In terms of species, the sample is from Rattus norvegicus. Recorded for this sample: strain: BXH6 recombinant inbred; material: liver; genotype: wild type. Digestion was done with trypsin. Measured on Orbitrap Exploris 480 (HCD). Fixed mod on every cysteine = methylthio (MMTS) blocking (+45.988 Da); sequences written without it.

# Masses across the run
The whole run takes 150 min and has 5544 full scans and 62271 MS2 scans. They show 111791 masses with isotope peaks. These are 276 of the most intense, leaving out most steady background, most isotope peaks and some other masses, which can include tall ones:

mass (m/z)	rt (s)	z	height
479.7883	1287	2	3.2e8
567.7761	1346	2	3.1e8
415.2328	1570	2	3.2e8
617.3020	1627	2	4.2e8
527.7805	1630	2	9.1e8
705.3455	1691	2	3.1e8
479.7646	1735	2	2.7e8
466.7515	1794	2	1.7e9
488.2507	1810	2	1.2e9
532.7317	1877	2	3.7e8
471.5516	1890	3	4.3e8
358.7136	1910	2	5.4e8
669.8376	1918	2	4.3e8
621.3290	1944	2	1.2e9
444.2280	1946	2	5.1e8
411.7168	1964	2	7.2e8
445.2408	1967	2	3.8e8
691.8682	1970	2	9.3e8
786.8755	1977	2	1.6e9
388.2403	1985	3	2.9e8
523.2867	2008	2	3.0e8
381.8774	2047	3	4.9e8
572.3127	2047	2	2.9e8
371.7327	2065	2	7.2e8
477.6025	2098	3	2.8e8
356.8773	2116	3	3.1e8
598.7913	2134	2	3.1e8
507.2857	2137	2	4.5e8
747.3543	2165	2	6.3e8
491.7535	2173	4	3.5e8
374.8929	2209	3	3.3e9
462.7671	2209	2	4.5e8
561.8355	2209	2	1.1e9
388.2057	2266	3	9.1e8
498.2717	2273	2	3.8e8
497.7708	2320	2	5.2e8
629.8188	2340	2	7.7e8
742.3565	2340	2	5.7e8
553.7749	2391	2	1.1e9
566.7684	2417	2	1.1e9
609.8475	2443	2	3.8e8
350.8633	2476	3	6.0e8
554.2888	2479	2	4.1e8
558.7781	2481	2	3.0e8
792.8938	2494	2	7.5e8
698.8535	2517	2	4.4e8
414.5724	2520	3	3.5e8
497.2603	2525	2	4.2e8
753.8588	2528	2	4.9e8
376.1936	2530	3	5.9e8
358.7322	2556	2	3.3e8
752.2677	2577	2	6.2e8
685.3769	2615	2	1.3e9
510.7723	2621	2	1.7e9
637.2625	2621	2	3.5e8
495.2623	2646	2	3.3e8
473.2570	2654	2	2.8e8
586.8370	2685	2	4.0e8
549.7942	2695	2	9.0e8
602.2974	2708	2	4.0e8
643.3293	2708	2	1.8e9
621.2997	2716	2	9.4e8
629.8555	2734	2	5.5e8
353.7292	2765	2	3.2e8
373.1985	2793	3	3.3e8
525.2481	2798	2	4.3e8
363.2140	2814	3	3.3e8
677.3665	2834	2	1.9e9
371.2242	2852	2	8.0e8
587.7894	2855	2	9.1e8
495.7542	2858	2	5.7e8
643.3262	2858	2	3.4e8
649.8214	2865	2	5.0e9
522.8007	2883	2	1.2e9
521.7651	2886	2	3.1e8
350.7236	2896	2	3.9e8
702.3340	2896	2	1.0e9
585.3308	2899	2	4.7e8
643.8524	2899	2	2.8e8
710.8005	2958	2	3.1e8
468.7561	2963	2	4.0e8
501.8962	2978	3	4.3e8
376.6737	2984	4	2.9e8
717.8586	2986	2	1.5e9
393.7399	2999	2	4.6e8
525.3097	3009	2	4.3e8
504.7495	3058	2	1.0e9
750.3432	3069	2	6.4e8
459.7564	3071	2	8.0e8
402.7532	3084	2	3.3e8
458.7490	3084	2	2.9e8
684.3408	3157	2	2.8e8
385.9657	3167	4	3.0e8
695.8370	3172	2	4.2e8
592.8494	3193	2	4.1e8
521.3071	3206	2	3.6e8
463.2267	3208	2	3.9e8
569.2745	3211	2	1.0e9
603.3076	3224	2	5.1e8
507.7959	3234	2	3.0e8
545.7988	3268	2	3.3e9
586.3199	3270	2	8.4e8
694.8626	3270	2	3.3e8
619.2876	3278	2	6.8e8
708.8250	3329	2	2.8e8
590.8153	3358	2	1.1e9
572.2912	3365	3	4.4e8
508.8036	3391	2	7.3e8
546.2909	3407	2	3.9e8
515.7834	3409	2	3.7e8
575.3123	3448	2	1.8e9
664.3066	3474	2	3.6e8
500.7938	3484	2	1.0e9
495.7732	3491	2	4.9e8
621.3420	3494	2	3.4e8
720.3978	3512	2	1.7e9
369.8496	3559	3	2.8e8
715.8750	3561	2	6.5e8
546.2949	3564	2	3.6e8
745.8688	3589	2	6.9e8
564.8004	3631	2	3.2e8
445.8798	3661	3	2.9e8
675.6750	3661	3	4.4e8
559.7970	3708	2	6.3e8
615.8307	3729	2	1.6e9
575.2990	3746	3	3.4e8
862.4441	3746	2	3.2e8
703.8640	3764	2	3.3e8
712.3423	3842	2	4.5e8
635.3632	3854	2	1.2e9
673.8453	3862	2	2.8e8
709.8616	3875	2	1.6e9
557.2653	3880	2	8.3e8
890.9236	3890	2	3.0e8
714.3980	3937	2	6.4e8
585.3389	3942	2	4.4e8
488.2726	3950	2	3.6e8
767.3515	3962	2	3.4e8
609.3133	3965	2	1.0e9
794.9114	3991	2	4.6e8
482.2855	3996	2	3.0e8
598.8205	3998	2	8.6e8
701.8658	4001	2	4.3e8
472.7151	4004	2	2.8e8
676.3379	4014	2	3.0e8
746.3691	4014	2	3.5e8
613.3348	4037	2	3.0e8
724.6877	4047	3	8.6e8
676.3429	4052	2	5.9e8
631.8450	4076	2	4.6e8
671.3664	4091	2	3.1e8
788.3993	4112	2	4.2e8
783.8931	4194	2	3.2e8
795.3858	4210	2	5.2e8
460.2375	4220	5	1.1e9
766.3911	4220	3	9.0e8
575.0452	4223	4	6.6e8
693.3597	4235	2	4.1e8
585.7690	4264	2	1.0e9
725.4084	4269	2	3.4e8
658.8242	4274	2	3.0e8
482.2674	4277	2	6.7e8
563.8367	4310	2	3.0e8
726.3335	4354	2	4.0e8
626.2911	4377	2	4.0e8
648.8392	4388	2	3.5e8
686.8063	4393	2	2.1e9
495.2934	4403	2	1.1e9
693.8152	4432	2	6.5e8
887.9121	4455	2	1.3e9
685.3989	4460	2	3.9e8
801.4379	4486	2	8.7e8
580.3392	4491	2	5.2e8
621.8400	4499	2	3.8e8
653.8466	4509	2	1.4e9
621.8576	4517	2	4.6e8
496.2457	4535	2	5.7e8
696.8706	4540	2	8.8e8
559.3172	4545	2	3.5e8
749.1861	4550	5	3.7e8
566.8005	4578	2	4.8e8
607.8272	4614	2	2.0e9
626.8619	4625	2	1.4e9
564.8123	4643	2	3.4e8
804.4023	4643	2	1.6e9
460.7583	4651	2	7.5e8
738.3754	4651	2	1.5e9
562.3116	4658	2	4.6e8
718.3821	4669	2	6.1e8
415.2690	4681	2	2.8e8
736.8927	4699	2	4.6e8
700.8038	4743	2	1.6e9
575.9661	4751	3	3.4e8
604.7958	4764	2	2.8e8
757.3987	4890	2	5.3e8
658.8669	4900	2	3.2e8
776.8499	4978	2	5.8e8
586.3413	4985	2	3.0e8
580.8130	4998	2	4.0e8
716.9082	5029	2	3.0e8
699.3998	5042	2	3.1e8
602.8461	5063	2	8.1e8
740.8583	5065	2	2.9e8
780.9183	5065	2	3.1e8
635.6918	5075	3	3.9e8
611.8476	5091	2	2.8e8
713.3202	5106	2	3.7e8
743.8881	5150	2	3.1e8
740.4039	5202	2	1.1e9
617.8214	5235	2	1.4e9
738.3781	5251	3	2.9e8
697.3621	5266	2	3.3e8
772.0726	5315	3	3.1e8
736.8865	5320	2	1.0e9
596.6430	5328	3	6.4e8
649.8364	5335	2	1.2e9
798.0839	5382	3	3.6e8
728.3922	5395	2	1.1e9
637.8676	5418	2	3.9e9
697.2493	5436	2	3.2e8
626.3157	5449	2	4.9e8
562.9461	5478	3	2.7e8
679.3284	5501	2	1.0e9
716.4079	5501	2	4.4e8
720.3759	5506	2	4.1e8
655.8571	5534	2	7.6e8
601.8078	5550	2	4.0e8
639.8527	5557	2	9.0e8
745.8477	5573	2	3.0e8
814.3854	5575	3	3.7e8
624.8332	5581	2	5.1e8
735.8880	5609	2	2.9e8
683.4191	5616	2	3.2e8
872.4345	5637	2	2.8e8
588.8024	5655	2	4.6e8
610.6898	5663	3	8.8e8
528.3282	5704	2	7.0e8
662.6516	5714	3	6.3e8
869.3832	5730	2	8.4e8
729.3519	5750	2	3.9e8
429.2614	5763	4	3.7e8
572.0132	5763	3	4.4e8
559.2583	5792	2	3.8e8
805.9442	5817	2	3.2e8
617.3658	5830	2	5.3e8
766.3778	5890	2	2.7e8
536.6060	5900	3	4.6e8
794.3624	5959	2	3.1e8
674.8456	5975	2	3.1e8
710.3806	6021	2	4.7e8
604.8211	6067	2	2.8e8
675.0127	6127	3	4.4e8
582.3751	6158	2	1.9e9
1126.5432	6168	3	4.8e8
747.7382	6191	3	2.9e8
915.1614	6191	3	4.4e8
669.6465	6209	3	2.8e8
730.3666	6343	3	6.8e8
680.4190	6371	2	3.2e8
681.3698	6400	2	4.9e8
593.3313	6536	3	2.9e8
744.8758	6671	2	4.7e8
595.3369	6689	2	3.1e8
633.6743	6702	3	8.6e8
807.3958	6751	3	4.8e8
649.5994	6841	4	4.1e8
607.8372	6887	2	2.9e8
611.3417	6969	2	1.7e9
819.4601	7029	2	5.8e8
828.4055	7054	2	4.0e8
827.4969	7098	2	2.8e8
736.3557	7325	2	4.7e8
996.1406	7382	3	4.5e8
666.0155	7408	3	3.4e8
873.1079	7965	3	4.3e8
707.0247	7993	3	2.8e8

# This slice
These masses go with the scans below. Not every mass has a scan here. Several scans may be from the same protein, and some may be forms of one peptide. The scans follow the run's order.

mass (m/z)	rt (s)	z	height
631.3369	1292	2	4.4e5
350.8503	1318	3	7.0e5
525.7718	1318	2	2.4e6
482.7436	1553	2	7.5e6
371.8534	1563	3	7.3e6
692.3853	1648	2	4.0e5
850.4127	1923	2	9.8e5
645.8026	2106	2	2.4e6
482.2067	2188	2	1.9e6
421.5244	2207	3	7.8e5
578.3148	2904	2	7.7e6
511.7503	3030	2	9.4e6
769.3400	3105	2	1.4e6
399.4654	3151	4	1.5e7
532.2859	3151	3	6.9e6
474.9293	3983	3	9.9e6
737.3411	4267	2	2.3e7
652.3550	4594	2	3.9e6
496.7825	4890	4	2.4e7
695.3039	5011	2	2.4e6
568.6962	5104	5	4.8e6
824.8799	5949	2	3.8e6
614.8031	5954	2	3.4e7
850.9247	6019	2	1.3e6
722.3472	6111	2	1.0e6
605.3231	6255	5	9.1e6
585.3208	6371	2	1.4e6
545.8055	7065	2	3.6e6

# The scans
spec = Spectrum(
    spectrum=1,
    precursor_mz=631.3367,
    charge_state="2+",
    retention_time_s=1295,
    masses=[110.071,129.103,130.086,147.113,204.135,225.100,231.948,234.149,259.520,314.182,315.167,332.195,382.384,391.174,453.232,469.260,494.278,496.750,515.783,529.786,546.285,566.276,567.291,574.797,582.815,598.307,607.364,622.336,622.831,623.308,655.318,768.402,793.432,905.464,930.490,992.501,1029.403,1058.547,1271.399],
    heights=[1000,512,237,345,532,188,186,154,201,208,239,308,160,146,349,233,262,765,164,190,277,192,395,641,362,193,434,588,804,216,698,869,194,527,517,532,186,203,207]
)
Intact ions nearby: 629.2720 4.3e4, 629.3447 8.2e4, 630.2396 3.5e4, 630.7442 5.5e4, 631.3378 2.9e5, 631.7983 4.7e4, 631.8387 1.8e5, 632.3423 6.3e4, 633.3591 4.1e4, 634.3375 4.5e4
Fragment ions: Imm-H at 110.071, y1-H2O+ at 129.103, y1-NH3+ at 130.086, y1+ at 147.113, y2+ at 204.135, internal-SH at 225.100, y3-H2O+ at 314.182, y3-NH3+ at 315.167, y3+ at 332.195, y8++ at 453.232, y4+ at 469.260, b5+ at 494.278, y9++ at 496.750, y10++ at 546.285, y11-NH3++ at 566.276, y11++ at 574.797, y5+ at 598.307, b6+ at 607.364, prec-H2O++ at 622.336, prec-NH3++ at 622.831, y6+ at 655.318, y7+ at 768.402, b8+ at 793.432, y8+ at 905.464, b9+ at 930.490, y9+ at 992.501, b10+ at 1058.547
Putative peptide: LGVSHLGEHQGK (high, 99%)

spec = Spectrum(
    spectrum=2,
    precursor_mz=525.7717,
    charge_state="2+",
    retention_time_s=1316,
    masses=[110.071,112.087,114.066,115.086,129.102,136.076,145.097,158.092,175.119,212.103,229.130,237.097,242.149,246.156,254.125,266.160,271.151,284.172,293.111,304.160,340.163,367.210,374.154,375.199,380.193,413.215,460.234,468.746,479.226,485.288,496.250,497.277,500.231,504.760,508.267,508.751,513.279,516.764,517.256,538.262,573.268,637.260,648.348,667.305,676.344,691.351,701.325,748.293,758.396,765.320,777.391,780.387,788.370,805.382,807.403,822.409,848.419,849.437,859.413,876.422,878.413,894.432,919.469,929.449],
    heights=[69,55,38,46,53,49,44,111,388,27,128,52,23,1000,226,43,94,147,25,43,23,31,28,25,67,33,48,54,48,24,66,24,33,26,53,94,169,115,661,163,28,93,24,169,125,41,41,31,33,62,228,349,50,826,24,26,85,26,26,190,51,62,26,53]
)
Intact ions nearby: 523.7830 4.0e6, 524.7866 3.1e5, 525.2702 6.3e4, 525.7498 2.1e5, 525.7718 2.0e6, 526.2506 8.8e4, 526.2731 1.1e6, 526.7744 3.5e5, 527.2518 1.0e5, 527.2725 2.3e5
Fragment ions: Imm-R-NH3 at 112.087, Imm-Y at 136.076, y1-NH3+ at 158.092, y1+ at 175.119, y2-NH3+ at 229.130, y2+ at 246.156, b2-NH3+ at 254.125, b2+ at 271.151, internal-EY at 293.111, b3-NH3+ at 367.210, y3+ at 375.199, y7-NH3++ at 460.234, y7++ at 468.746, b4-NH3+ at 496.250, b4+ at 513.279, prec-H2O++ at 516.764, prec-NH3++ at 517.256, y4+ at 538.262, a5+ at 648.348, y5+ at 667.305, b5+ at 676.344, a6+ at 777.391, y6+ at 780.387, b6+ at 805.382, b7+ at 876.422, y7-NH3+ at 919.469
Putative peptide: NRLEYEAR (high, 99%)

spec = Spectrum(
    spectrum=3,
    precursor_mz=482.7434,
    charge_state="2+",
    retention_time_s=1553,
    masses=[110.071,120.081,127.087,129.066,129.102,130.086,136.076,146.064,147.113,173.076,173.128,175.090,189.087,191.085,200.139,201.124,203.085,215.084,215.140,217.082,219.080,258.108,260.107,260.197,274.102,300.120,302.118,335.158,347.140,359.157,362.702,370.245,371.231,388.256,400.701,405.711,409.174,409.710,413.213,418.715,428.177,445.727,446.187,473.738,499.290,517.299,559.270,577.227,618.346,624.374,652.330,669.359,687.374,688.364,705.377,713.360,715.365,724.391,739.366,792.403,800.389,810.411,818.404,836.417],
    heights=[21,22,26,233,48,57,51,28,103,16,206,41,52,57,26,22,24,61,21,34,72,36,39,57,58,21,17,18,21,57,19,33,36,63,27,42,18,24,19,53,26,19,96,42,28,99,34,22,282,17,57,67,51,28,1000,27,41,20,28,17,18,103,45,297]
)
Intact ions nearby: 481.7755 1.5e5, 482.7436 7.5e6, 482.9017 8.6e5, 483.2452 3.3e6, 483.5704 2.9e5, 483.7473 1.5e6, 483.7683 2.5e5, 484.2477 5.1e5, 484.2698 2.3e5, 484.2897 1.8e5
Fragment ions: b2+ at 129.066, y1-H2O+ at 129.102, y1-NH3+ at 130.086, y1+ at 147.113, internal-AM-CO at 175.090, internal-ST at 189.087, internal-MS-CO at 191.085, internal-AM at 203.085, internal-MS at 219.080, internal-EQ at 258.108, b3+ at 260.107, y2+ at 260.197, b4+ at 347.140, internal-TEQ at 359.157, y3-H2O+ at 370.245, y3-NH3+ at 371.231, y3+ at 388.256, y7-H2O++ at 409.710, y7++ at 418.715, internal-STEQ at 446.187, prec-H2O++ at 473.738, y4-H2O+ at 499.290, y4+ at 517.299, b6+ at 577.227, y5+ at 618.346, y6-H2O+ at 687.374, y6+ at 705.377, y7-H2O+ at 818.404, y7+ at 836.417
Putative peptide: GAMSTEQIK (high, 99%)

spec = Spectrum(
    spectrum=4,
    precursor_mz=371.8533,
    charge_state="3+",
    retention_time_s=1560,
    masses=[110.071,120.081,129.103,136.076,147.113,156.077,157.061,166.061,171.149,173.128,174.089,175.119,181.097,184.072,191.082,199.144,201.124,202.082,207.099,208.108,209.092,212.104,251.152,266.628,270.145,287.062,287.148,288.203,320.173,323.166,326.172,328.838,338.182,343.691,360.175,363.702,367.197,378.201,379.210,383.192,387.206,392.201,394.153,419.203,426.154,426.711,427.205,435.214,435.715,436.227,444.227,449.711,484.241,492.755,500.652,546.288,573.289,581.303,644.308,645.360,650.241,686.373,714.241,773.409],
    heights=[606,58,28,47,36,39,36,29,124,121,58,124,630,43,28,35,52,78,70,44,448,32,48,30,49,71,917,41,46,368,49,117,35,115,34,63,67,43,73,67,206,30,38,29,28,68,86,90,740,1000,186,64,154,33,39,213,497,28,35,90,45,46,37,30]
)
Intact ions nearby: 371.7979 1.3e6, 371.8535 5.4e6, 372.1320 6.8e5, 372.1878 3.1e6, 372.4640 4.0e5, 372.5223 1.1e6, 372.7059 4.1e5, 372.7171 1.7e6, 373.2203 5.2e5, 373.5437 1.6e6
Fragment ions: Imm-H at 110.071, Imm-F at 120.081, internal-SL-CO at 173.128, internal-NS-CO at 174.089, y1+ at 175.119, internal-NS-H2O at 184.072, internal-SL at 201.124, internal-NS at 202.082, b2-H2O+ at 209.092, internal-PN at 212.104, internal-LH at 251.152, y5++ at 287.148, internal-SLH-H2O at 320.173, y9+++ at 328.838, internal-SLH at 338.182, y6++ at 343.691, y7-H2O++ at 378.201, y3+ at 379.210, y7++ at 387.206, y4-NH3+ at 419.203, y8-NH3++ at 435.715, y4+ at 436.227, y8++ at 444.227, y9-NH3++ at 484.241, y9++ at 492.755, y5+ at 573.289, y6+ at 686.373, y7+ at 773.409
Putative peptide: EPNSLHGGFR (high, 99%)

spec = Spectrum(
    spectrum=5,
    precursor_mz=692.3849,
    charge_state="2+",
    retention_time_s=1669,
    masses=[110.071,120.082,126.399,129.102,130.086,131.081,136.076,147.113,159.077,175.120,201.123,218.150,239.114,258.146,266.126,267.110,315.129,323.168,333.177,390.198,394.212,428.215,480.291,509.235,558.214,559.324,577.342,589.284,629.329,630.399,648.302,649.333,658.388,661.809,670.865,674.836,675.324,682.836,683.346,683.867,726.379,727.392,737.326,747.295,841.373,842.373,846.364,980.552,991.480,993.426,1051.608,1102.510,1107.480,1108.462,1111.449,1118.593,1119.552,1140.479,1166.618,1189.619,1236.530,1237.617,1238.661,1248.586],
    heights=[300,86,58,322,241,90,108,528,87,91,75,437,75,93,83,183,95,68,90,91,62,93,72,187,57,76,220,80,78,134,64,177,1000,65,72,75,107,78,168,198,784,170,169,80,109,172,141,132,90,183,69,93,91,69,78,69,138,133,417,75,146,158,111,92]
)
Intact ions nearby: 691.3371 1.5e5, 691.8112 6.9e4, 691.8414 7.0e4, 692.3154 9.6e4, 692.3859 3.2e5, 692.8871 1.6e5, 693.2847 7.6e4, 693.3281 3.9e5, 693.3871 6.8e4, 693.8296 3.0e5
Fragment ions: y1-H2O+ at 129.102, y1-NH3+ at 130.086, y1+ at 147.113, y2-NH3+ at 201.123, y2+ at 218.150, internal-QAD at 315.129, y3+ at 333.177, internal-PPQA at 394.212, internal-PPQAD at 509.235, b5+ at 559.324, y6+ at 629.329, b6+ at 658.388, prec-NH3++ at 683.867, y7+ at 726.379, b9+ at 980.552, b11+ at 1166.618
Putative peptide: RTLSTVPPQADAK (high, 99%)

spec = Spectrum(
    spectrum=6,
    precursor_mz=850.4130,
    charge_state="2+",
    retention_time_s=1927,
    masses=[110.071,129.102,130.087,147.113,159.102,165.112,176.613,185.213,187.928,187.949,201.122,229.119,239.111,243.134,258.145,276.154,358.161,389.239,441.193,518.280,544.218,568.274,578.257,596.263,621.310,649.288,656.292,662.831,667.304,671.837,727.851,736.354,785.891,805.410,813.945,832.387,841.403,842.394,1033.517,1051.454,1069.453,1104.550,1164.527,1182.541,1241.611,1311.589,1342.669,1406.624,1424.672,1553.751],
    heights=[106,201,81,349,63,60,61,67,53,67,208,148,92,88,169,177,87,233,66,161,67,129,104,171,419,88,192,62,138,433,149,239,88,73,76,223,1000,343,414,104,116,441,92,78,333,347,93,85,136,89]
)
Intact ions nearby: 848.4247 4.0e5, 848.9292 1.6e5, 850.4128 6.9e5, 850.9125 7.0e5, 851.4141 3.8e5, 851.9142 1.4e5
Fragment ions: Imm-H at 110.071, y1-H2O+ at 129.102, y1-NH3+ at 130.087, y1+ at 147.113, a2+ at 201.122, b2+ at 229.119, internal-IE at 243.134, y2-H2O+ at 258.145, y2+ at 276.154, b3+ at 358.161, y3+ at 389.239, b4-H2O+ at 441.193, y4+ at 518.280, a5+ at 568.274, b5-H2O+ at 578.257, b5+ at 596.263, y11++ at 621.310, b6-H2O+ at 649.288, b12++ at 656.292, y12-H2O++ at 662.831, b6+ at 667.304, y12++ at 671.837, y13-NH3++ at 727.851, y13++ at 736.354, y14++ at 785.891, prec-H2O++ at 841.403, y9+ at 1033.517, b10-H2O+ at 1051.454, b10+ at 1069.453, y10+ at 1104.550, b11-H2O+ at 1164.527, b11+ at 1182.541, y11+ at 1241.611, b12+ at 1311.589, y12+ at 1342.669, b13+ at 1424.672, y14-NH3+ at 1553.751
Putative peptide: EVETHANNSSIELEK (high, 99%)

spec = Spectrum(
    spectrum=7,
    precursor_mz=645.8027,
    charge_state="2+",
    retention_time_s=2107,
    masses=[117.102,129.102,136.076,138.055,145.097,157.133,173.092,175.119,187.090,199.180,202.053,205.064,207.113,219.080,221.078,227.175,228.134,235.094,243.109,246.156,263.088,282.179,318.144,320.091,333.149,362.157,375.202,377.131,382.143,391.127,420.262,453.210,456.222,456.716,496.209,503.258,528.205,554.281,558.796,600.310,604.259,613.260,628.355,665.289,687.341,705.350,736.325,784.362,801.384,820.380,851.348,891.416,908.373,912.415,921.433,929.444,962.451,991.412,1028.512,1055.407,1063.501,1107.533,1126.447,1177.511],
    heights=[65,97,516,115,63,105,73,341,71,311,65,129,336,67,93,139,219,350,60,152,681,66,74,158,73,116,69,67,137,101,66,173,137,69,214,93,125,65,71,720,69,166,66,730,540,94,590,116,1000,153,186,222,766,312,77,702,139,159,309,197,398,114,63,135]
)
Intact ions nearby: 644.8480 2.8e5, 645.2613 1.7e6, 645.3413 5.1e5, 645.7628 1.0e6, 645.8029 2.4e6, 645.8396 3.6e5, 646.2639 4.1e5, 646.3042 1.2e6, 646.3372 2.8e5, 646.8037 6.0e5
Fragment ions: y1+ at 175.119, internal-VQ at 228.134, a2+ at 235.094, internal-QN at 243.109, y2+ at 246.156, b2+ at 263.088, b3+ at 362.157, y3+ at 375.202, internal-CVQ at 377.131, y8-H2O++ at 456.222, y8-NH3++ at 456.716, y4+ at 503.258, y5+ at 600.310, b5+ at 604.259, y6+ at 687.341, y7-NH3+ at 784.362, y7+ at 801.384, y8-NH3+ at 912.415, y8+ at 929.444, y9+ at 1028.512, y10+ at 1177.511
Putative peptide: LCVQNSPQEAR (high, 99%)
Looks chimeric with: YAM(+15.99)GDAPDYDR, charge 2, m/z 645.26; its peaks: b3+ at 382.143, y3+ at 453.210, y5+ at 665.289, y6+ at 736.325, y7+ at 851.348, y8+ at 908.373, y9+ at 1055.407, y10+ at 1126.447

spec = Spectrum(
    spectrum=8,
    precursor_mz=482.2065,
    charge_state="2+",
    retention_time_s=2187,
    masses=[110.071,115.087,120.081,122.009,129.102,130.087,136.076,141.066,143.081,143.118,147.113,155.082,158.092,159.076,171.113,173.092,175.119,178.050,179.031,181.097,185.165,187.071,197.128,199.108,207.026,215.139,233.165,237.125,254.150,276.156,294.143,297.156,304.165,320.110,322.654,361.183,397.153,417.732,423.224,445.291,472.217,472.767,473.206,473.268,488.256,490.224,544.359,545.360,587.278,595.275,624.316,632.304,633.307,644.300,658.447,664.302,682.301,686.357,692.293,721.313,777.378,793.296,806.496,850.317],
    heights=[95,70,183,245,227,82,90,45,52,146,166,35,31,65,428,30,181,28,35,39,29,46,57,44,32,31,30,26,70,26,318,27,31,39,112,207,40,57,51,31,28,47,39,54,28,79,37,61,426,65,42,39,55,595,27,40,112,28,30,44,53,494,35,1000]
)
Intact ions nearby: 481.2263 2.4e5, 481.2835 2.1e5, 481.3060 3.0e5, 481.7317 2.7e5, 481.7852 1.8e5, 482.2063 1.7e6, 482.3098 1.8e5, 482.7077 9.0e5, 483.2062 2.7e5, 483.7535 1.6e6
Fragment ions: a2+ at 143.118, internal-GP at 155.082, y1-NH3+ at 158.092, internal-EG-CO at 159.076, b2+ at 171.113, y1+ at 175.119, internal-GC-CO at 179.031, internal-EG at 187.071, internal-GC at 207.026, y5++ at 294.143, y2+ at 304.165, b3+ at 320.110, y6++ at 322.654, y3+ at 361.183, y7++ at 397.153, y4-H2O+ at 472.217, y4+ at 490.224, y5+ at 587.278, y6+ at 644.300, y7+ at 793.296, y8+ at 850.317
Putative peptide: LGCGPEGER (high, 99%)

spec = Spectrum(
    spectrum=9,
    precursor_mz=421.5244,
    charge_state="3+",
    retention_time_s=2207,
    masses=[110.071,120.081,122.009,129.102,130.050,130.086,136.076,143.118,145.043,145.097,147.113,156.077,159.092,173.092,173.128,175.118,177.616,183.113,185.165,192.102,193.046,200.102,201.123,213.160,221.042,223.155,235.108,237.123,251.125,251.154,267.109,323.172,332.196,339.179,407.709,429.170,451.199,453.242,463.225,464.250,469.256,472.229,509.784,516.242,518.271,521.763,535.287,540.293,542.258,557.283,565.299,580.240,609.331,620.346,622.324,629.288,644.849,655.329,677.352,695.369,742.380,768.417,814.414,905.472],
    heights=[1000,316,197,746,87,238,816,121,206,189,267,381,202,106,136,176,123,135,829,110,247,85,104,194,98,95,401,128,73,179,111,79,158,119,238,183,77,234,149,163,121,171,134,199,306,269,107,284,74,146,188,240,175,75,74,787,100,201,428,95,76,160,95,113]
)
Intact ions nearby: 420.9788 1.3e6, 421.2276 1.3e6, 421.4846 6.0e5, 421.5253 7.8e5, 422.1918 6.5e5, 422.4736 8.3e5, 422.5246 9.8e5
Fragment ions: Imm-H at 110.071, Imm-F at 120.081, a1+ at 122.009, y1+ at 175.118, a2+ at 193.046, b2+ at 221.042, y5++ at 339.179, y6++ at 407.709, y7-H2O++ at 463.225, y3+ at 469.256, y7++ at 472.229, y8++ at 521.763, y4+ at 540.293, y9++ at 557.283, y5+ at 677.352, y6+ at 814.414
Putative peptide: CAVEHHAFFR (high, 99%)

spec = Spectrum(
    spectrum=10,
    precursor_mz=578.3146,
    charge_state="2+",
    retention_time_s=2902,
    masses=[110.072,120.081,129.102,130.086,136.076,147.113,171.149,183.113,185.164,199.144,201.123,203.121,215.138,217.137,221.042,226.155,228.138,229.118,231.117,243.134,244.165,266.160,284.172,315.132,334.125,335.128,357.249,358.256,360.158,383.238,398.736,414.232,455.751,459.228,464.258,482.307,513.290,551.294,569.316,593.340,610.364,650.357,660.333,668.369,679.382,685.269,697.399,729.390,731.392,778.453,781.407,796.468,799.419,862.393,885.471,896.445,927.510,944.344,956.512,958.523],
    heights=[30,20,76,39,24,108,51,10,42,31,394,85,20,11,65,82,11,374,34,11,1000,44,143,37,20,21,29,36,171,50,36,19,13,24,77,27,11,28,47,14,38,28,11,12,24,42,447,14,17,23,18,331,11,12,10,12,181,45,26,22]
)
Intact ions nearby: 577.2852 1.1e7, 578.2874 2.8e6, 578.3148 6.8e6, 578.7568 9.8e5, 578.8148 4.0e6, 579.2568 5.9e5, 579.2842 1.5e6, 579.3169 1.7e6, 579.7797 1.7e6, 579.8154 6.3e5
Fragment ions: Imm-H at 110.072, y1-H2O+ at 129.102, y1-NH3+ at 130.086, y1+ at 147.113, internal-VV-CO at 171.149, internal-VV at 199.144, a2+ at 201.123, internal-MV-CO at 203.121, b2+ at 229.118, internal-MV at 231.117, y2-H2O+ at 266.160, y2+ at 284.172, b3+ at 360.158, y3+ at 383.238, y7++ at 398.736, internal-VSQV at 414.232, b4+ at 459.228, y8++ at 464.258, y4+ at 482.307, y5-NH3+ at 593.340, y5+ at 610.364, y6-H2O+ at 679.382, y6+ at 697.399, y7-H2O+ at 778.453, y7+ at 796.468, y8+ at 927.510
Putative peptide: DLMVSQVVHK (high, 99%)

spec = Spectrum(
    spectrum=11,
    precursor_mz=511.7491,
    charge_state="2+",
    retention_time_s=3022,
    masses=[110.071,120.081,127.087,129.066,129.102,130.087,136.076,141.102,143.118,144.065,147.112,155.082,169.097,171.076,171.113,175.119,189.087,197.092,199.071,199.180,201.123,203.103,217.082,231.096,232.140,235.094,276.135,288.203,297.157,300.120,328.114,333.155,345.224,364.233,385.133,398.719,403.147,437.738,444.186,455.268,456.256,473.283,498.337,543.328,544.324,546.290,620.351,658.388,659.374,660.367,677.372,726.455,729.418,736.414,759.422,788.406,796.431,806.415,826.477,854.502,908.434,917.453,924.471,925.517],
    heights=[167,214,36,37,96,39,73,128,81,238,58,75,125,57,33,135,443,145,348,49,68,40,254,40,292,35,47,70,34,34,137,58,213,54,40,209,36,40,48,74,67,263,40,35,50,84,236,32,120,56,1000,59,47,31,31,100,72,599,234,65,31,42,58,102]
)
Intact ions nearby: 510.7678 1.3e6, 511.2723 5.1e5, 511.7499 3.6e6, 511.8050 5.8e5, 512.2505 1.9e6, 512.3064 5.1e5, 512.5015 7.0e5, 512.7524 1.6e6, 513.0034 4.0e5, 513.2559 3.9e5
Fragment ions: Imm-F at 120.081, internal-IG-CO at 143.118, internal-IG at 171.113, y1+ at 175.119, a2+ at 189.087, b2-H2O+ at 199.071, internal-TE-CO at 203.103, b2+ at 217.082, internal-TE at 231.096, y2+ at 232.140, internal-FQ at 276.135, b3-H2O+ at 328.114, internal-GFQ at 333.155, y3+ at 345.224, b4-H2O+ at 385.133, b4+ at 403.147, y4-NH3+ at 456.256, y4+ at 473.283, y5+ at 620.351, y6+ at 677.372, y7-H2O+ at 788.406, y7+ at 806.415
Putative peptide: DTEGFQIGR (high, 99%)

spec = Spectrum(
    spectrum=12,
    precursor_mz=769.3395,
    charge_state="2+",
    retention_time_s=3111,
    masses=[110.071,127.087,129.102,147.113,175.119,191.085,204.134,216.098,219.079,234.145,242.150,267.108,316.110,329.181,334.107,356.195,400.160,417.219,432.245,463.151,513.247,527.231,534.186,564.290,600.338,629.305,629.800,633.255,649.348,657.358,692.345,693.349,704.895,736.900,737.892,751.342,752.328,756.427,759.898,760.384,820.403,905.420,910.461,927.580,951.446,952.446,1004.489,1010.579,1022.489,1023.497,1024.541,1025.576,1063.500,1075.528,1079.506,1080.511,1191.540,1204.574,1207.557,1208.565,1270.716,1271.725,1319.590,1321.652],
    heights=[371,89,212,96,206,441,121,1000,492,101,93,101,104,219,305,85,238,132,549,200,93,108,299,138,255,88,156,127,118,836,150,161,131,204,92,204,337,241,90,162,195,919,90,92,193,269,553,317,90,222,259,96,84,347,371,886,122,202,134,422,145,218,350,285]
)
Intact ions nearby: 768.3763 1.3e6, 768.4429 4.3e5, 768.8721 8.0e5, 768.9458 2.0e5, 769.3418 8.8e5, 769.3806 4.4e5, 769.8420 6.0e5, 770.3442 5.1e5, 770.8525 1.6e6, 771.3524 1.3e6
Fragment ions: y1-H2O+ at 129.102, y1+ at 147.113, a2+ at 191.085, b2+ at 219.079, y2+ at 234.145, y7++ at 329.181, b3+ at 334.107, y4+ at 432.245, b4+ at 463.151, b5+ at 534.186, y6+ at 600.338, b6+ at 633.255, y7+ at 657.358, y8+ at 756.427, y9+ at 905.420, y10+ at 1004.489, y11+ at 1075.528, y12+ at 1204.574, y13+ at 1319.590
Putative peptide: M(+15.99)ADEAVCVGPAPTSK (high, 99%)
Looks chimeric with: SQLQGAMQQFNQR, charge 2, m/z 768.38; its peaks: y1+ at 175.119, b2+ at 216.098, y3+ at 417.219, y4+ at 564.290, y5+ at 692.345, y6+ at 820.403, y7+ at 951.446, y8+ at 1022.489, y9+ at 1079.506, y10+ at 1207.557

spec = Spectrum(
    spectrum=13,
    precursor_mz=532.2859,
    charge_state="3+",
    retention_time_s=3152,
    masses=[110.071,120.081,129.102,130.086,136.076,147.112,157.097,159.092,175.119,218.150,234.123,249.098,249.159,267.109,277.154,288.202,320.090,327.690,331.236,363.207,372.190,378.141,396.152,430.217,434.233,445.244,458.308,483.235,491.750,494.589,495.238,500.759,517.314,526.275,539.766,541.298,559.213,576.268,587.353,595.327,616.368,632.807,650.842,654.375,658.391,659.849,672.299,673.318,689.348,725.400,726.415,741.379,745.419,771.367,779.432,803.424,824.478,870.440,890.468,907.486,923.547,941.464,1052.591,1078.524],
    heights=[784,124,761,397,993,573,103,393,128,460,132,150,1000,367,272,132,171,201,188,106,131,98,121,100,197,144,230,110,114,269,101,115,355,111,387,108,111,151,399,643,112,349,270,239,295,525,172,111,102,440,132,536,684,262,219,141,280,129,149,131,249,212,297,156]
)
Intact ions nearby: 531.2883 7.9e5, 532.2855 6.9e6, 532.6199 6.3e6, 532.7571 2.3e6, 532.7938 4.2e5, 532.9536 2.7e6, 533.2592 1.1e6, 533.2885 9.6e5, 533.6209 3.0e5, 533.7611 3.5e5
Fragment ions: Imm-H at 110.071, y1-H2O+ at 129.102, y1-NH3+ at 130.086, Imm-Y at 136.076, y1+ at 147.112, Imm-W at 159.092, y2+ at 218.150, internal-EH-H2O at 249.098, a2+ at 249.159, internal-EH at 267.109, b2+ at 277.154, y5++ at 327.690, y3+ at 331.236, y6++ at 363.207, internal-EHE-H2O at 378.141, internal-EHE at 396.152, y12+++ at 494.589, y4+ at 517.314, prec-H2O+++ at 526.275, b9++ at 539.766, internal-YEHE at 559.213, y10++ at 595.327, b10++ at 632.807, y11-H2O++ at 650.842, y5+ at 654.375, y11++ at 659.849, b5+ at 672.299, b11++ at 689.348, y6+ at 725.400, y12++ at 741.379, b6+ at 771.367, y7+ at 824.478, b7+ at 870.440, y8+ at 923.547, b8+ at 941.464, y9+ at 1052.591, b9+ at 1078.524
Putative peptide: LYEHEVVAHWIAK (high, 99%)
Looks chimeric with: DGM(+15.99)SAEGLLR, charge 2, m/z 532.76; its peaks: y1+ at 175.119, y2+ at 288.202, b3+ at 320.090, y4+ at 458.308, y5+ at 587.353, y6+ at 658.391, y7+ at 745.419

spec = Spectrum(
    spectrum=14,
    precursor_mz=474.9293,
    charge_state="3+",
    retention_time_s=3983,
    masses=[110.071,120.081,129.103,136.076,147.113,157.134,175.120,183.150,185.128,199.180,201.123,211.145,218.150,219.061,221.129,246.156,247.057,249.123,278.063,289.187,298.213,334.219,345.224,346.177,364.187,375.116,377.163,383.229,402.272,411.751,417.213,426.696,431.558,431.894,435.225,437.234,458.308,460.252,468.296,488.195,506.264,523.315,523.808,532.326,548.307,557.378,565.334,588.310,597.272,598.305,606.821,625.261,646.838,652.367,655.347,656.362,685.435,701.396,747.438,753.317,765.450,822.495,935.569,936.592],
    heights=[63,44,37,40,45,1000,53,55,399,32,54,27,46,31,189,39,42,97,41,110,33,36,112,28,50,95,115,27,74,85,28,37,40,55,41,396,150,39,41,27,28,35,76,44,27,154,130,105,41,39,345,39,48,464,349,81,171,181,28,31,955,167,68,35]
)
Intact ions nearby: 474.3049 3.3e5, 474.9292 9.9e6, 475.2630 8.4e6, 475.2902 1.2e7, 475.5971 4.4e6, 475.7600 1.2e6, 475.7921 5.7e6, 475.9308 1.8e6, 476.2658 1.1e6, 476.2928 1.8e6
Fragment ions: Imm-H at 110.071, y1+ at 175.120, a2+ at 183.150, b2+ at 211.145, y2+ at 246.156, y3+ at 345.224, internal-PCQ at 375.116, y7++ at 411.751, y11+++ at 437.234, y4+ at 458.308, y8++ at 468.296, b4+ at 488.195, y9-NH3++ at 523.808, y9++ at 532.326, y5+ at 557.378, y10-NH3++ at 598.305, y10++ at 606.821, internal-PCQLH at 625.261, y11-NH3++ at 646.838, y11++ at 655.347, y6+ at 685.435, internal-PCQLHQ at 753.317, y7+ at 822.495, y8+ at 935.569
Putative peptide: LPCQLHQVIVAR (high, 99%)
Looks chimeric with: AILSYLAAK, charge 2, m/z 475.29; its peaks: y1+ at 147.113, b2+ at 185.128, y2+ at 218.150, y3+ at 289.187, b3+ at 298.213, y4+ at 402.272, b5+ at 548.307, y5+ at 565.334, y6+ at 652.367, y7+ at 765.450

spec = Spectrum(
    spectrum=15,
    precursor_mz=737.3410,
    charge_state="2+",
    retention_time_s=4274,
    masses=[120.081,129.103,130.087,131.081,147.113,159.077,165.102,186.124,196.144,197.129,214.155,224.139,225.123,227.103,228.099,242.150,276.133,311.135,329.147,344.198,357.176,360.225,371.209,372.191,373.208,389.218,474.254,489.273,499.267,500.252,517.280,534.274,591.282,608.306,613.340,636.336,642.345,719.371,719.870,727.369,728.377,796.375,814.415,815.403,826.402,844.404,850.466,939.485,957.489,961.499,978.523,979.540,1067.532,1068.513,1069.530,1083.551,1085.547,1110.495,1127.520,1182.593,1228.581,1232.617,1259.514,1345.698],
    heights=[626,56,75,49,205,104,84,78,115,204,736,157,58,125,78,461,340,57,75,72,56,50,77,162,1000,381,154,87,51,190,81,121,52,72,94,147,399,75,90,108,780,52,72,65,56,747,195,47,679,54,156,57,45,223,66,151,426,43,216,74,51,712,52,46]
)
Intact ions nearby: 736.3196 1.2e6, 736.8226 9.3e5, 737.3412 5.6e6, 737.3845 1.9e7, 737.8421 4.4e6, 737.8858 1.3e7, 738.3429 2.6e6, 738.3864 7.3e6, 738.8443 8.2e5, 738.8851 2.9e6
Fragment ions: Imm-F at 120.081, y1-H2O+ at 129.103, y1-NH3+ at 130.087, a2+ at 131.081, y1+ at 147.113, b2+ at 159.077, b3-H2O+ at 228.099, b4-H2O+ at 329.147, y3+ at 360.225, y4+ at 489.273, y5+ at 636.336, y6-H2O+ at 719.371, y7+ at 850.466, y8-NH3+ at 961.499, y8+ at 978.523, y9-NH3+ at 1110.495, y9+ at 1127.520, y10+ at 1228.581
Putative peptide: ASSTCQLTFENVK (high, 99%)
Looks chimeric with: QLFQLDSPATPEK, charge 2, m/z 737.38; its peaks: b2+ at 242.150, y3+ at 373.208, b3+ at 389.218, y4+ at 474.254, b4+ at 517.280, y6+ at 642.345, y8+ at 844.404, y9+ at 957.489, y10+ at 1085.547, y11+ at 1232.617, y12+ at 1345.698

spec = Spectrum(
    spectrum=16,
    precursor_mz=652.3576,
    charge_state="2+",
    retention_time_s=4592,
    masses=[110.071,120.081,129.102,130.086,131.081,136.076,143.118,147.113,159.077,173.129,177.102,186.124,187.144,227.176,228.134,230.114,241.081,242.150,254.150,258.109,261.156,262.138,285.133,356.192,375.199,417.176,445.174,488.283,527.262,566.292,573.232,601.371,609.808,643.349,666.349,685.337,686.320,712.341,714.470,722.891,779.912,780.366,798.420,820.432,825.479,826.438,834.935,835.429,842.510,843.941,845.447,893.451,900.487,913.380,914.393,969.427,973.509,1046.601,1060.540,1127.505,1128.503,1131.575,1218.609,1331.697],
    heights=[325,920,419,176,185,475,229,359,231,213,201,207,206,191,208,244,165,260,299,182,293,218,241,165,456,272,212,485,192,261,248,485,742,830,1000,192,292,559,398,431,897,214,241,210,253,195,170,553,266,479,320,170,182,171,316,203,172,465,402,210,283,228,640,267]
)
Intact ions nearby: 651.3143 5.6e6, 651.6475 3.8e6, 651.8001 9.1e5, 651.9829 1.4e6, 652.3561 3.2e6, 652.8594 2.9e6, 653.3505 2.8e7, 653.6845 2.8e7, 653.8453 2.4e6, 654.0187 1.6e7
Fragment ions: Imm-F at 120.081, y1-H2O+ at 129.102, y1-NH3+ at 130.086, y1+ at 147.113, a2+ at 230.114, b2-NH3+ at 241.081, b2+ at 258.109, y2+ at 261.156, y3+ at 375.199, b4-NH3+ at 445.174, y4+ at 488.283, b5-NH3+ at 573.232, y5+ at 601.371, prec-H2O++ at 643.349, b6-H2O+ at 685.337, b6-NH3+ at 686.320, b7-H2O+ at 798.420, y7-NH3+ at 825.479, y7+ at 842.510, y9+ at 1046.601
Putative peptide: QEGFQLLLNNK (high, 99%)
Looks chimeric with: ASLQNLLSASQAQLRDDK, charge 3, m/z 653.35; its peaks: b2+ at 159.077, y2+ at 262.138, y7+ at 845.447, y8+ at 973.509, y9+ at 1060.540, y10+ at 1131.575, y11+ at 1218.609, y12+ at 1331.697

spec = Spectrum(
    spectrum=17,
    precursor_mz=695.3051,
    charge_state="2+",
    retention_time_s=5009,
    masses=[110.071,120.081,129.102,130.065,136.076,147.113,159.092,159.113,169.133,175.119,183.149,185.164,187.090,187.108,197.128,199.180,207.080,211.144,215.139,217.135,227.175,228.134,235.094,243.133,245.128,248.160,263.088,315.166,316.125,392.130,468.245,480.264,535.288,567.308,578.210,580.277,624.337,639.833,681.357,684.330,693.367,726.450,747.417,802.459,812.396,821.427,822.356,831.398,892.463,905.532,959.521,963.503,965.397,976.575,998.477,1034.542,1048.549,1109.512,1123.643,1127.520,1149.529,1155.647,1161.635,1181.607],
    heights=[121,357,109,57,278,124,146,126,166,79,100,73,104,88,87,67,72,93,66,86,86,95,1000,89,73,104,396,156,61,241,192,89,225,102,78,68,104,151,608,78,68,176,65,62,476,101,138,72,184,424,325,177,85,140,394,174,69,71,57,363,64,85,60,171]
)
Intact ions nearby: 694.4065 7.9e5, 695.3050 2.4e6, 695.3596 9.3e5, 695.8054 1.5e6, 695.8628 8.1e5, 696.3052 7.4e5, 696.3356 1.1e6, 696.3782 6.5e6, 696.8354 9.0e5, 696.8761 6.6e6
Fragment ions: y1-H2O+ at 129.102, Imm-Y at 136.076, y1+ at 147.113, Imm-W at 159.092, internal-IE-CO at 215.139, a2+ at 235.094, internal-IE at 243.133, y2+ at 248.160, b2+ at 263.088, b3+ at 392.130, y4+ at 468.245, y5+ at 567.308, b4+ at 578.210, y6+ at 624.337, y7+ at 681.357, y8+ at 812.396, y9+ at 998.477, y10-H2O+ at 1109.512, y10+ at 1127.520
Putative peptide: CIEWMGGVGYTK (high, 99%)

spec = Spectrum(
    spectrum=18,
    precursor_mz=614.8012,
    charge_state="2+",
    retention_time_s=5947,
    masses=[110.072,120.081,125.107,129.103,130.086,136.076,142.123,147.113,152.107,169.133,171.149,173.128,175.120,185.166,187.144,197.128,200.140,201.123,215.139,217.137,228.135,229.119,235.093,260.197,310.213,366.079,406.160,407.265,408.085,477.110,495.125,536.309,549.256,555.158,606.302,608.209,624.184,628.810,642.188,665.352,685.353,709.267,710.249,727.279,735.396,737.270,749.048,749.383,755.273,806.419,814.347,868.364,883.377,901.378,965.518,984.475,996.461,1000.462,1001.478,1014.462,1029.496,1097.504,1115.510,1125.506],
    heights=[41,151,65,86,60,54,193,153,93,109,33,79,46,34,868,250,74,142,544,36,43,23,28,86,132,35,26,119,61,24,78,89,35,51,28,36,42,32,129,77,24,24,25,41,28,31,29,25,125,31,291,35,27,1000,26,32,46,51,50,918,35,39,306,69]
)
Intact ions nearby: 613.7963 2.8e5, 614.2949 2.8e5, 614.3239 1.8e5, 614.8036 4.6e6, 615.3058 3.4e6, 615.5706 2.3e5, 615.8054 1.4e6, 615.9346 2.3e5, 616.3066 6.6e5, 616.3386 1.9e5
Fragment ions: Imm-F at 120.081, y1-H2O+ at 129.103, y1-NH3+ at 130.086, y1+ at 147.113, internal-LS-CO at 173.128, a2+ at 187.144, b2-H2O+ at 197.128, internal-LS at 201.123, b2+ at 215.139, y2+ at 260.197, b3-H2O+ at 310.213, internal-SCE at 366.079, internal-EEF at 406.160, y3+ at 407.265, internal-SCEE at 495.125, y4+ at 536.309, y9-H2O++ at 549.256, internal-CEEF at 555.158, y5+ at 665.352, y6+ at 814.347, y7-H2O+ at 883.377, y7+ at 901.378, y8-H2O+ at 996.461, y8+ at 1014.462, y9-H2O+ at 1097.504, y9+ at 1115.510
Putative peptide: LTLSCEEFIK (high, 99%)

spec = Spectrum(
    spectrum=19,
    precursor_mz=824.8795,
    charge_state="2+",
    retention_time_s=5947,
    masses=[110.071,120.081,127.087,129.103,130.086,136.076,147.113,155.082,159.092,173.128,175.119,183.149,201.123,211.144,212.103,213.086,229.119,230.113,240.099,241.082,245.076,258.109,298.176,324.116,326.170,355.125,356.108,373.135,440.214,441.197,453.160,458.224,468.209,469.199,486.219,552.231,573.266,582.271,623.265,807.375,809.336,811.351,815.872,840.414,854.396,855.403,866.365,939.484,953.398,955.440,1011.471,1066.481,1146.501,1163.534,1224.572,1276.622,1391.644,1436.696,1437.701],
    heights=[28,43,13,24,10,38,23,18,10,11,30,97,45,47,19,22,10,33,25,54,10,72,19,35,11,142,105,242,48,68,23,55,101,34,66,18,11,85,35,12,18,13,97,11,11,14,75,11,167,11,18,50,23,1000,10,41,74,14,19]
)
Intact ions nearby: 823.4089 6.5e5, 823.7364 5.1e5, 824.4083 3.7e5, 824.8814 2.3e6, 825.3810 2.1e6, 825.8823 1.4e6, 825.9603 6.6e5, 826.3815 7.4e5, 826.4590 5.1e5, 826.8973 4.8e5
Fragment ions: Imm-W at 159.092, internal-IS-CO at 173.128, y1+ at 175.119, internal-IP-CO at 183.149, internal-IS at 201.123, internal-IP at 211.144, internal-DI at 229.119, a2+ at 230.113, b2-H2O+ at 240.099, b2-NH3+ at 241.082, internal-ED at 245.076, b2+ at 258.109, internal-PIS at 298.176, y2+ at 324.116, internal-DIP at 326.170, b3-H2O+ at 355.125, b3-NH3+ at 356.108, b3+ at 373.135, y3+ at 453.160, a4+ at 458.224, b4-H2O+ at 468.209, b4+ at 486.219, y4+ at 552.231, y10-H2O++ at 573.266, y10++ at 582.271, y5+ at 623.265, y6+ at 809.336, prec-H2O++ at 815.872, b8+ at 840.414, y7+ at 866.365, y8+ at 953.398, y9+ at 1066.481, y10-NH3+ at 1146.501, y10+ at 1163.534, y11+ at 1276.622, y12+ at 1391.644
Putative peptide: QEDIPISGWAVECR (high, 99%)

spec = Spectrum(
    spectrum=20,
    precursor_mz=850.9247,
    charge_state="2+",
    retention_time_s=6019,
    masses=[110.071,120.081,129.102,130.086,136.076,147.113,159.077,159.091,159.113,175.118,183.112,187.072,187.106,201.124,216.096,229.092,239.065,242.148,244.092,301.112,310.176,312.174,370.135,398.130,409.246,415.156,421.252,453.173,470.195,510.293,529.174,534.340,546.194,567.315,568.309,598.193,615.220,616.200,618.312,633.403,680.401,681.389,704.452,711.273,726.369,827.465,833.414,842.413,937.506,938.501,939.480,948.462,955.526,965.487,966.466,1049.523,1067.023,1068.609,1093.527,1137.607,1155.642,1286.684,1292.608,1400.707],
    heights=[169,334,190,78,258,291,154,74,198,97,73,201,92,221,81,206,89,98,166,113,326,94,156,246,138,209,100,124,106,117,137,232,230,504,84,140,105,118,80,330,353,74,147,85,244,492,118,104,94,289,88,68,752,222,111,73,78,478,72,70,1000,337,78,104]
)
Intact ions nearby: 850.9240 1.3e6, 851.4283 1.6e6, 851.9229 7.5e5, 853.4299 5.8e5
Fragment ions: Imm-F at 120.081, y1-H2O+ at 129.102, y1-NH3+ at 130.086, Imm-Y at 136.076, y1+ at 147.113, a2+ at 159.077, internal-SI-H2O at 183.112, b2+ at 187.072, internal-SI at 201.124, a3+ at 216.096, internal-GGN at 229.092, internal-IQ at 242.148, b3+ at 244.092, b4+ at 301.112, y2+ at 310.176, b5-NH3+ at 398.130, y3+ at 409.246, b5+ at 415.156, y4+ at 510.293, b6-NH3+ at 529.174, b6+ at 546.194, y5+ at 567.315, b7-H2O+ at 615.220, b7-NH3+ at 616.200, y6+ at 680.401, y7+ at 827.465, prec-NH3++ at 842.413, y8-H2O+ at 937.506, y8-NH3+ at 938.501, y8+ at 955.526, y9+ at 1068.609, y10+ at 1155.642, y11+ at 1286.684, b13+ at 1292.608
Putative peptide: DAGGNMSIQFLGTVYK (high, 99%)

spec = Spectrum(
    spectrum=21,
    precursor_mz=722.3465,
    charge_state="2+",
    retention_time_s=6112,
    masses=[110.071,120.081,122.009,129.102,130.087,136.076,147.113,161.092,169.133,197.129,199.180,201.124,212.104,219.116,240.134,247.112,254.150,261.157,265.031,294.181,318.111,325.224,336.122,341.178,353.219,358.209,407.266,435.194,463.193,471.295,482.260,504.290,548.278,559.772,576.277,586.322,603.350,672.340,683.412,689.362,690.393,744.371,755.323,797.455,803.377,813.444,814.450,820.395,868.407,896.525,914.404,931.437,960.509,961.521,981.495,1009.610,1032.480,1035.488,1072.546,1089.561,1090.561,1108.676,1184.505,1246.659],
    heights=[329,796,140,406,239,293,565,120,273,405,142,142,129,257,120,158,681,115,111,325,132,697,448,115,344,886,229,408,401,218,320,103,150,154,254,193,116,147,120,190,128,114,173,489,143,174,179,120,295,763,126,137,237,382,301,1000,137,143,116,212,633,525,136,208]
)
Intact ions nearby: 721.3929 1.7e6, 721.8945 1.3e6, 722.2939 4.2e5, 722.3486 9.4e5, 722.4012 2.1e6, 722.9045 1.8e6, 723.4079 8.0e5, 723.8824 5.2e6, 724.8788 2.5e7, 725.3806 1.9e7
Fragment ions: Imm-H at 110.071, y1-H2O+ at 129.102, y1-NH3+ at 130.087, y1+ at 147.113, b4+ at 463.193, y9++ at 559.772, b5+ at 576.277, b6-NH3+ at 672.340, b6+ at 689.362, y6+ at 755.323, b7-NH3+ at 803.377, b7+ at 820.395, y7+ at 868.407, y8+ at 981.495, b9+ at 1035.488
Putative peptide: (-17.03)-QDVHLLMTNCIK (high, 99%)
Looks chimeric with: TSM(+15.99)VLVNYLLFK, charge 2, m/z 722.41; its peaks: y2+ at 294.181, b3+ at 336.122, y3+ at 407.266, b5+ at 548.278, y5+ at 683.412, y6+ at 797.455, y7+ at 896.525, y8+ at 1009.610, y9+ at 1108.676

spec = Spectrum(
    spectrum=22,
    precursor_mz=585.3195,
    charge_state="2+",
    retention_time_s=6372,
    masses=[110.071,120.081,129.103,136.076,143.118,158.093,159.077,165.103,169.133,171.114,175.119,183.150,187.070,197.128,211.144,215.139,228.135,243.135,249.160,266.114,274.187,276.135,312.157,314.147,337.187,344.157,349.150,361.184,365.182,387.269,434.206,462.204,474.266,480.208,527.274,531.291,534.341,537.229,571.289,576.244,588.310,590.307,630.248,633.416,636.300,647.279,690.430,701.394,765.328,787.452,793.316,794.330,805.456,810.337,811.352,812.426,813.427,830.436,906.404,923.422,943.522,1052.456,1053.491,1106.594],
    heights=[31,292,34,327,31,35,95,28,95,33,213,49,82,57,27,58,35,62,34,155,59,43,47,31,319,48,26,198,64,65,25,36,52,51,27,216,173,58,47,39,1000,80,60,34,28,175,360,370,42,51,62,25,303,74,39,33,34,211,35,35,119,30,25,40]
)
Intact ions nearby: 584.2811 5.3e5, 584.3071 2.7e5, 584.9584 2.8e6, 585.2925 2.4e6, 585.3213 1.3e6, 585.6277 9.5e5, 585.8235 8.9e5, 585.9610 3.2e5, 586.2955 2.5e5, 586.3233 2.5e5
Fragment ions: Imm-F at 120.081, y1-NH3+ at 158.093, y1+ at 175.119, b3+ at 266.114, y2+ at 274.187, internal-PVD at 312.157, a4+ at 337.187, b4+ at 365.182, y3+ at 387.269, b5+ at 480.208, y4+ at 534.341, b6+ at 537.229, b7+ at 636.300, y6+ at 690.430, y7-H2O+ at 787.452, y7+ at 805.456
Putative peptide: (-17.03)-QGPVDGVFLVR (high, 99%)

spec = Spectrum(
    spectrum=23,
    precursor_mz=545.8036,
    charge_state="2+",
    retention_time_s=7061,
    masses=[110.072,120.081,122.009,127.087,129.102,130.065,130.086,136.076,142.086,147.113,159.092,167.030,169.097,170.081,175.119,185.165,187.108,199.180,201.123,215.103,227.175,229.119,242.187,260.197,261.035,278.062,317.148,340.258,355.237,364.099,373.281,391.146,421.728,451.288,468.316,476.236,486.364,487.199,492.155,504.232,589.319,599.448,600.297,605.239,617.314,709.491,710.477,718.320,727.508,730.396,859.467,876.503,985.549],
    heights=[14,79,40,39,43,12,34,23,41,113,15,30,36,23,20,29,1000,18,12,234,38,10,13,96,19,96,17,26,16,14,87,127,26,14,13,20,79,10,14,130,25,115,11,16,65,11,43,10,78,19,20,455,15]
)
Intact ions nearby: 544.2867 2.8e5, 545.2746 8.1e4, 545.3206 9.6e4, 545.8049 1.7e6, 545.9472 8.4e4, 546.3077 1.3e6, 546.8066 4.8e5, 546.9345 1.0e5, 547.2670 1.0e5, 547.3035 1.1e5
Fragment ions: y1-H2O+ at 129.102, y1-NH3+ at 130.086, y1+ at 147.113, a2+ at 187.108, internal-LL-CO at 199.180, b2+ at 215.103, internal-LL at 227.175, y2-H2O+ at 242.187, y2+ at 260.197, internal-CQ at 278.062, internal-LLI at 340.258, b3+ at 364.099, y3+ at 373.281, internal-CQL at 391.146, internal-QLLI at 468.316, y4+ at 486.364, b4+ at 492.155, internal-CQLL at 504.232, y5+ at 599.448, b5+ at 605.239, y6-NH3+ at 710.477, b6+ at 718.320, y6+ at 727.508, y7+ at 876.503
Putative peptide: DVCQLLILK (high, 99%)

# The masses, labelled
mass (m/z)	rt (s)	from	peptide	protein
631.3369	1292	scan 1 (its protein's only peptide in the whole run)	LGVSHLGEHQGK	Eloa (rests on one peptide)
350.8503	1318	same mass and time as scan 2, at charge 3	NRLEYEAR	Pcyt2
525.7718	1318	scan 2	NRLEYEAR	Pcyt2
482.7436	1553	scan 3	GAMSTEQIK	Aars1
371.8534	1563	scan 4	EPNSLHGGFR	Galm
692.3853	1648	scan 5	RTLSTVPPQADAK	Acad11
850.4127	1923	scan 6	EVETHANNSSIELEK	Taok3
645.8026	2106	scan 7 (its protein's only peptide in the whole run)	LCVQNSPQEAR	Cstf2 (rests on one peptide)
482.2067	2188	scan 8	LGCGPEGER	Prkca (or a close relative)
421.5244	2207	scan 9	CAVEHHAFFR	Epb41l5 (or a close relative)
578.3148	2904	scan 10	DLMVSQVVHK	Serpina3n
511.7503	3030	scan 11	DTEGFQIGR	Acadsb
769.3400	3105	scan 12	M(+15.99)ADEAVCVGPAPTSK	Pcca
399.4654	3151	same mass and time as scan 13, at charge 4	LYEHEVVAHWIAK	Acad11
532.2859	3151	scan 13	LYEHEVVAHWIAK	Acad11
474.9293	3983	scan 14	LPCQLHQVIVAR	Capn2
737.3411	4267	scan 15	ASSTCQLTFENVK	Acadsb
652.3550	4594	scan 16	QEGFQLLLNNK	Rmdn3
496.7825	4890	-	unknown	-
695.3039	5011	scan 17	CIEWMGGVGYTK	Acadsb
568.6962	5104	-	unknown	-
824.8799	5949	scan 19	QEDIPISGWAVECR	Pcca
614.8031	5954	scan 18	LTLSCEEFIK	Ethe1
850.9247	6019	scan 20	DAGGNMSIQFLGTVYK	Pcca
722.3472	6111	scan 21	(-17.03)-QDVHLLMTNCIK	Ap1g1
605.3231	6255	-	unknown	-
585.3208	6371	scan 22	(-17.03)-QGPVDGVFLVR	Grb14
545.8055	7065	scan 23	DVCQLLILK	Grb14

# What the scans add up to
- Scans 5 and 13: 2 peptides of Acyl-CoA dehydrogenase family member 11 (Acad11, B3DMA2). These scans cover residues 356-368 and 663-675 of its 779 residues.
- Scans 11, 15 and 17: 3 peptides of Short/branched chain specific acyl-CoA dehydrogenase, mitochondrial (Acadsb, P70584). These scans cover residues 240-248, 257-269 and 385-396 of its 432 residues.
- Scans 12, 19 and 20: 3 peptides of Propionyl-CoA carboxylase alpha chain, mitochondrial (Pcca, P14882). These scans cover residues 114-128, 395-408 and 629-644 of its 737 residues.
- Scans 22 and 23: 2 peptides of Growth factor receptor-bound protein 14 (Grb14, O88900). These scans cover residues 130-138 and 454-464 of its 538 residues.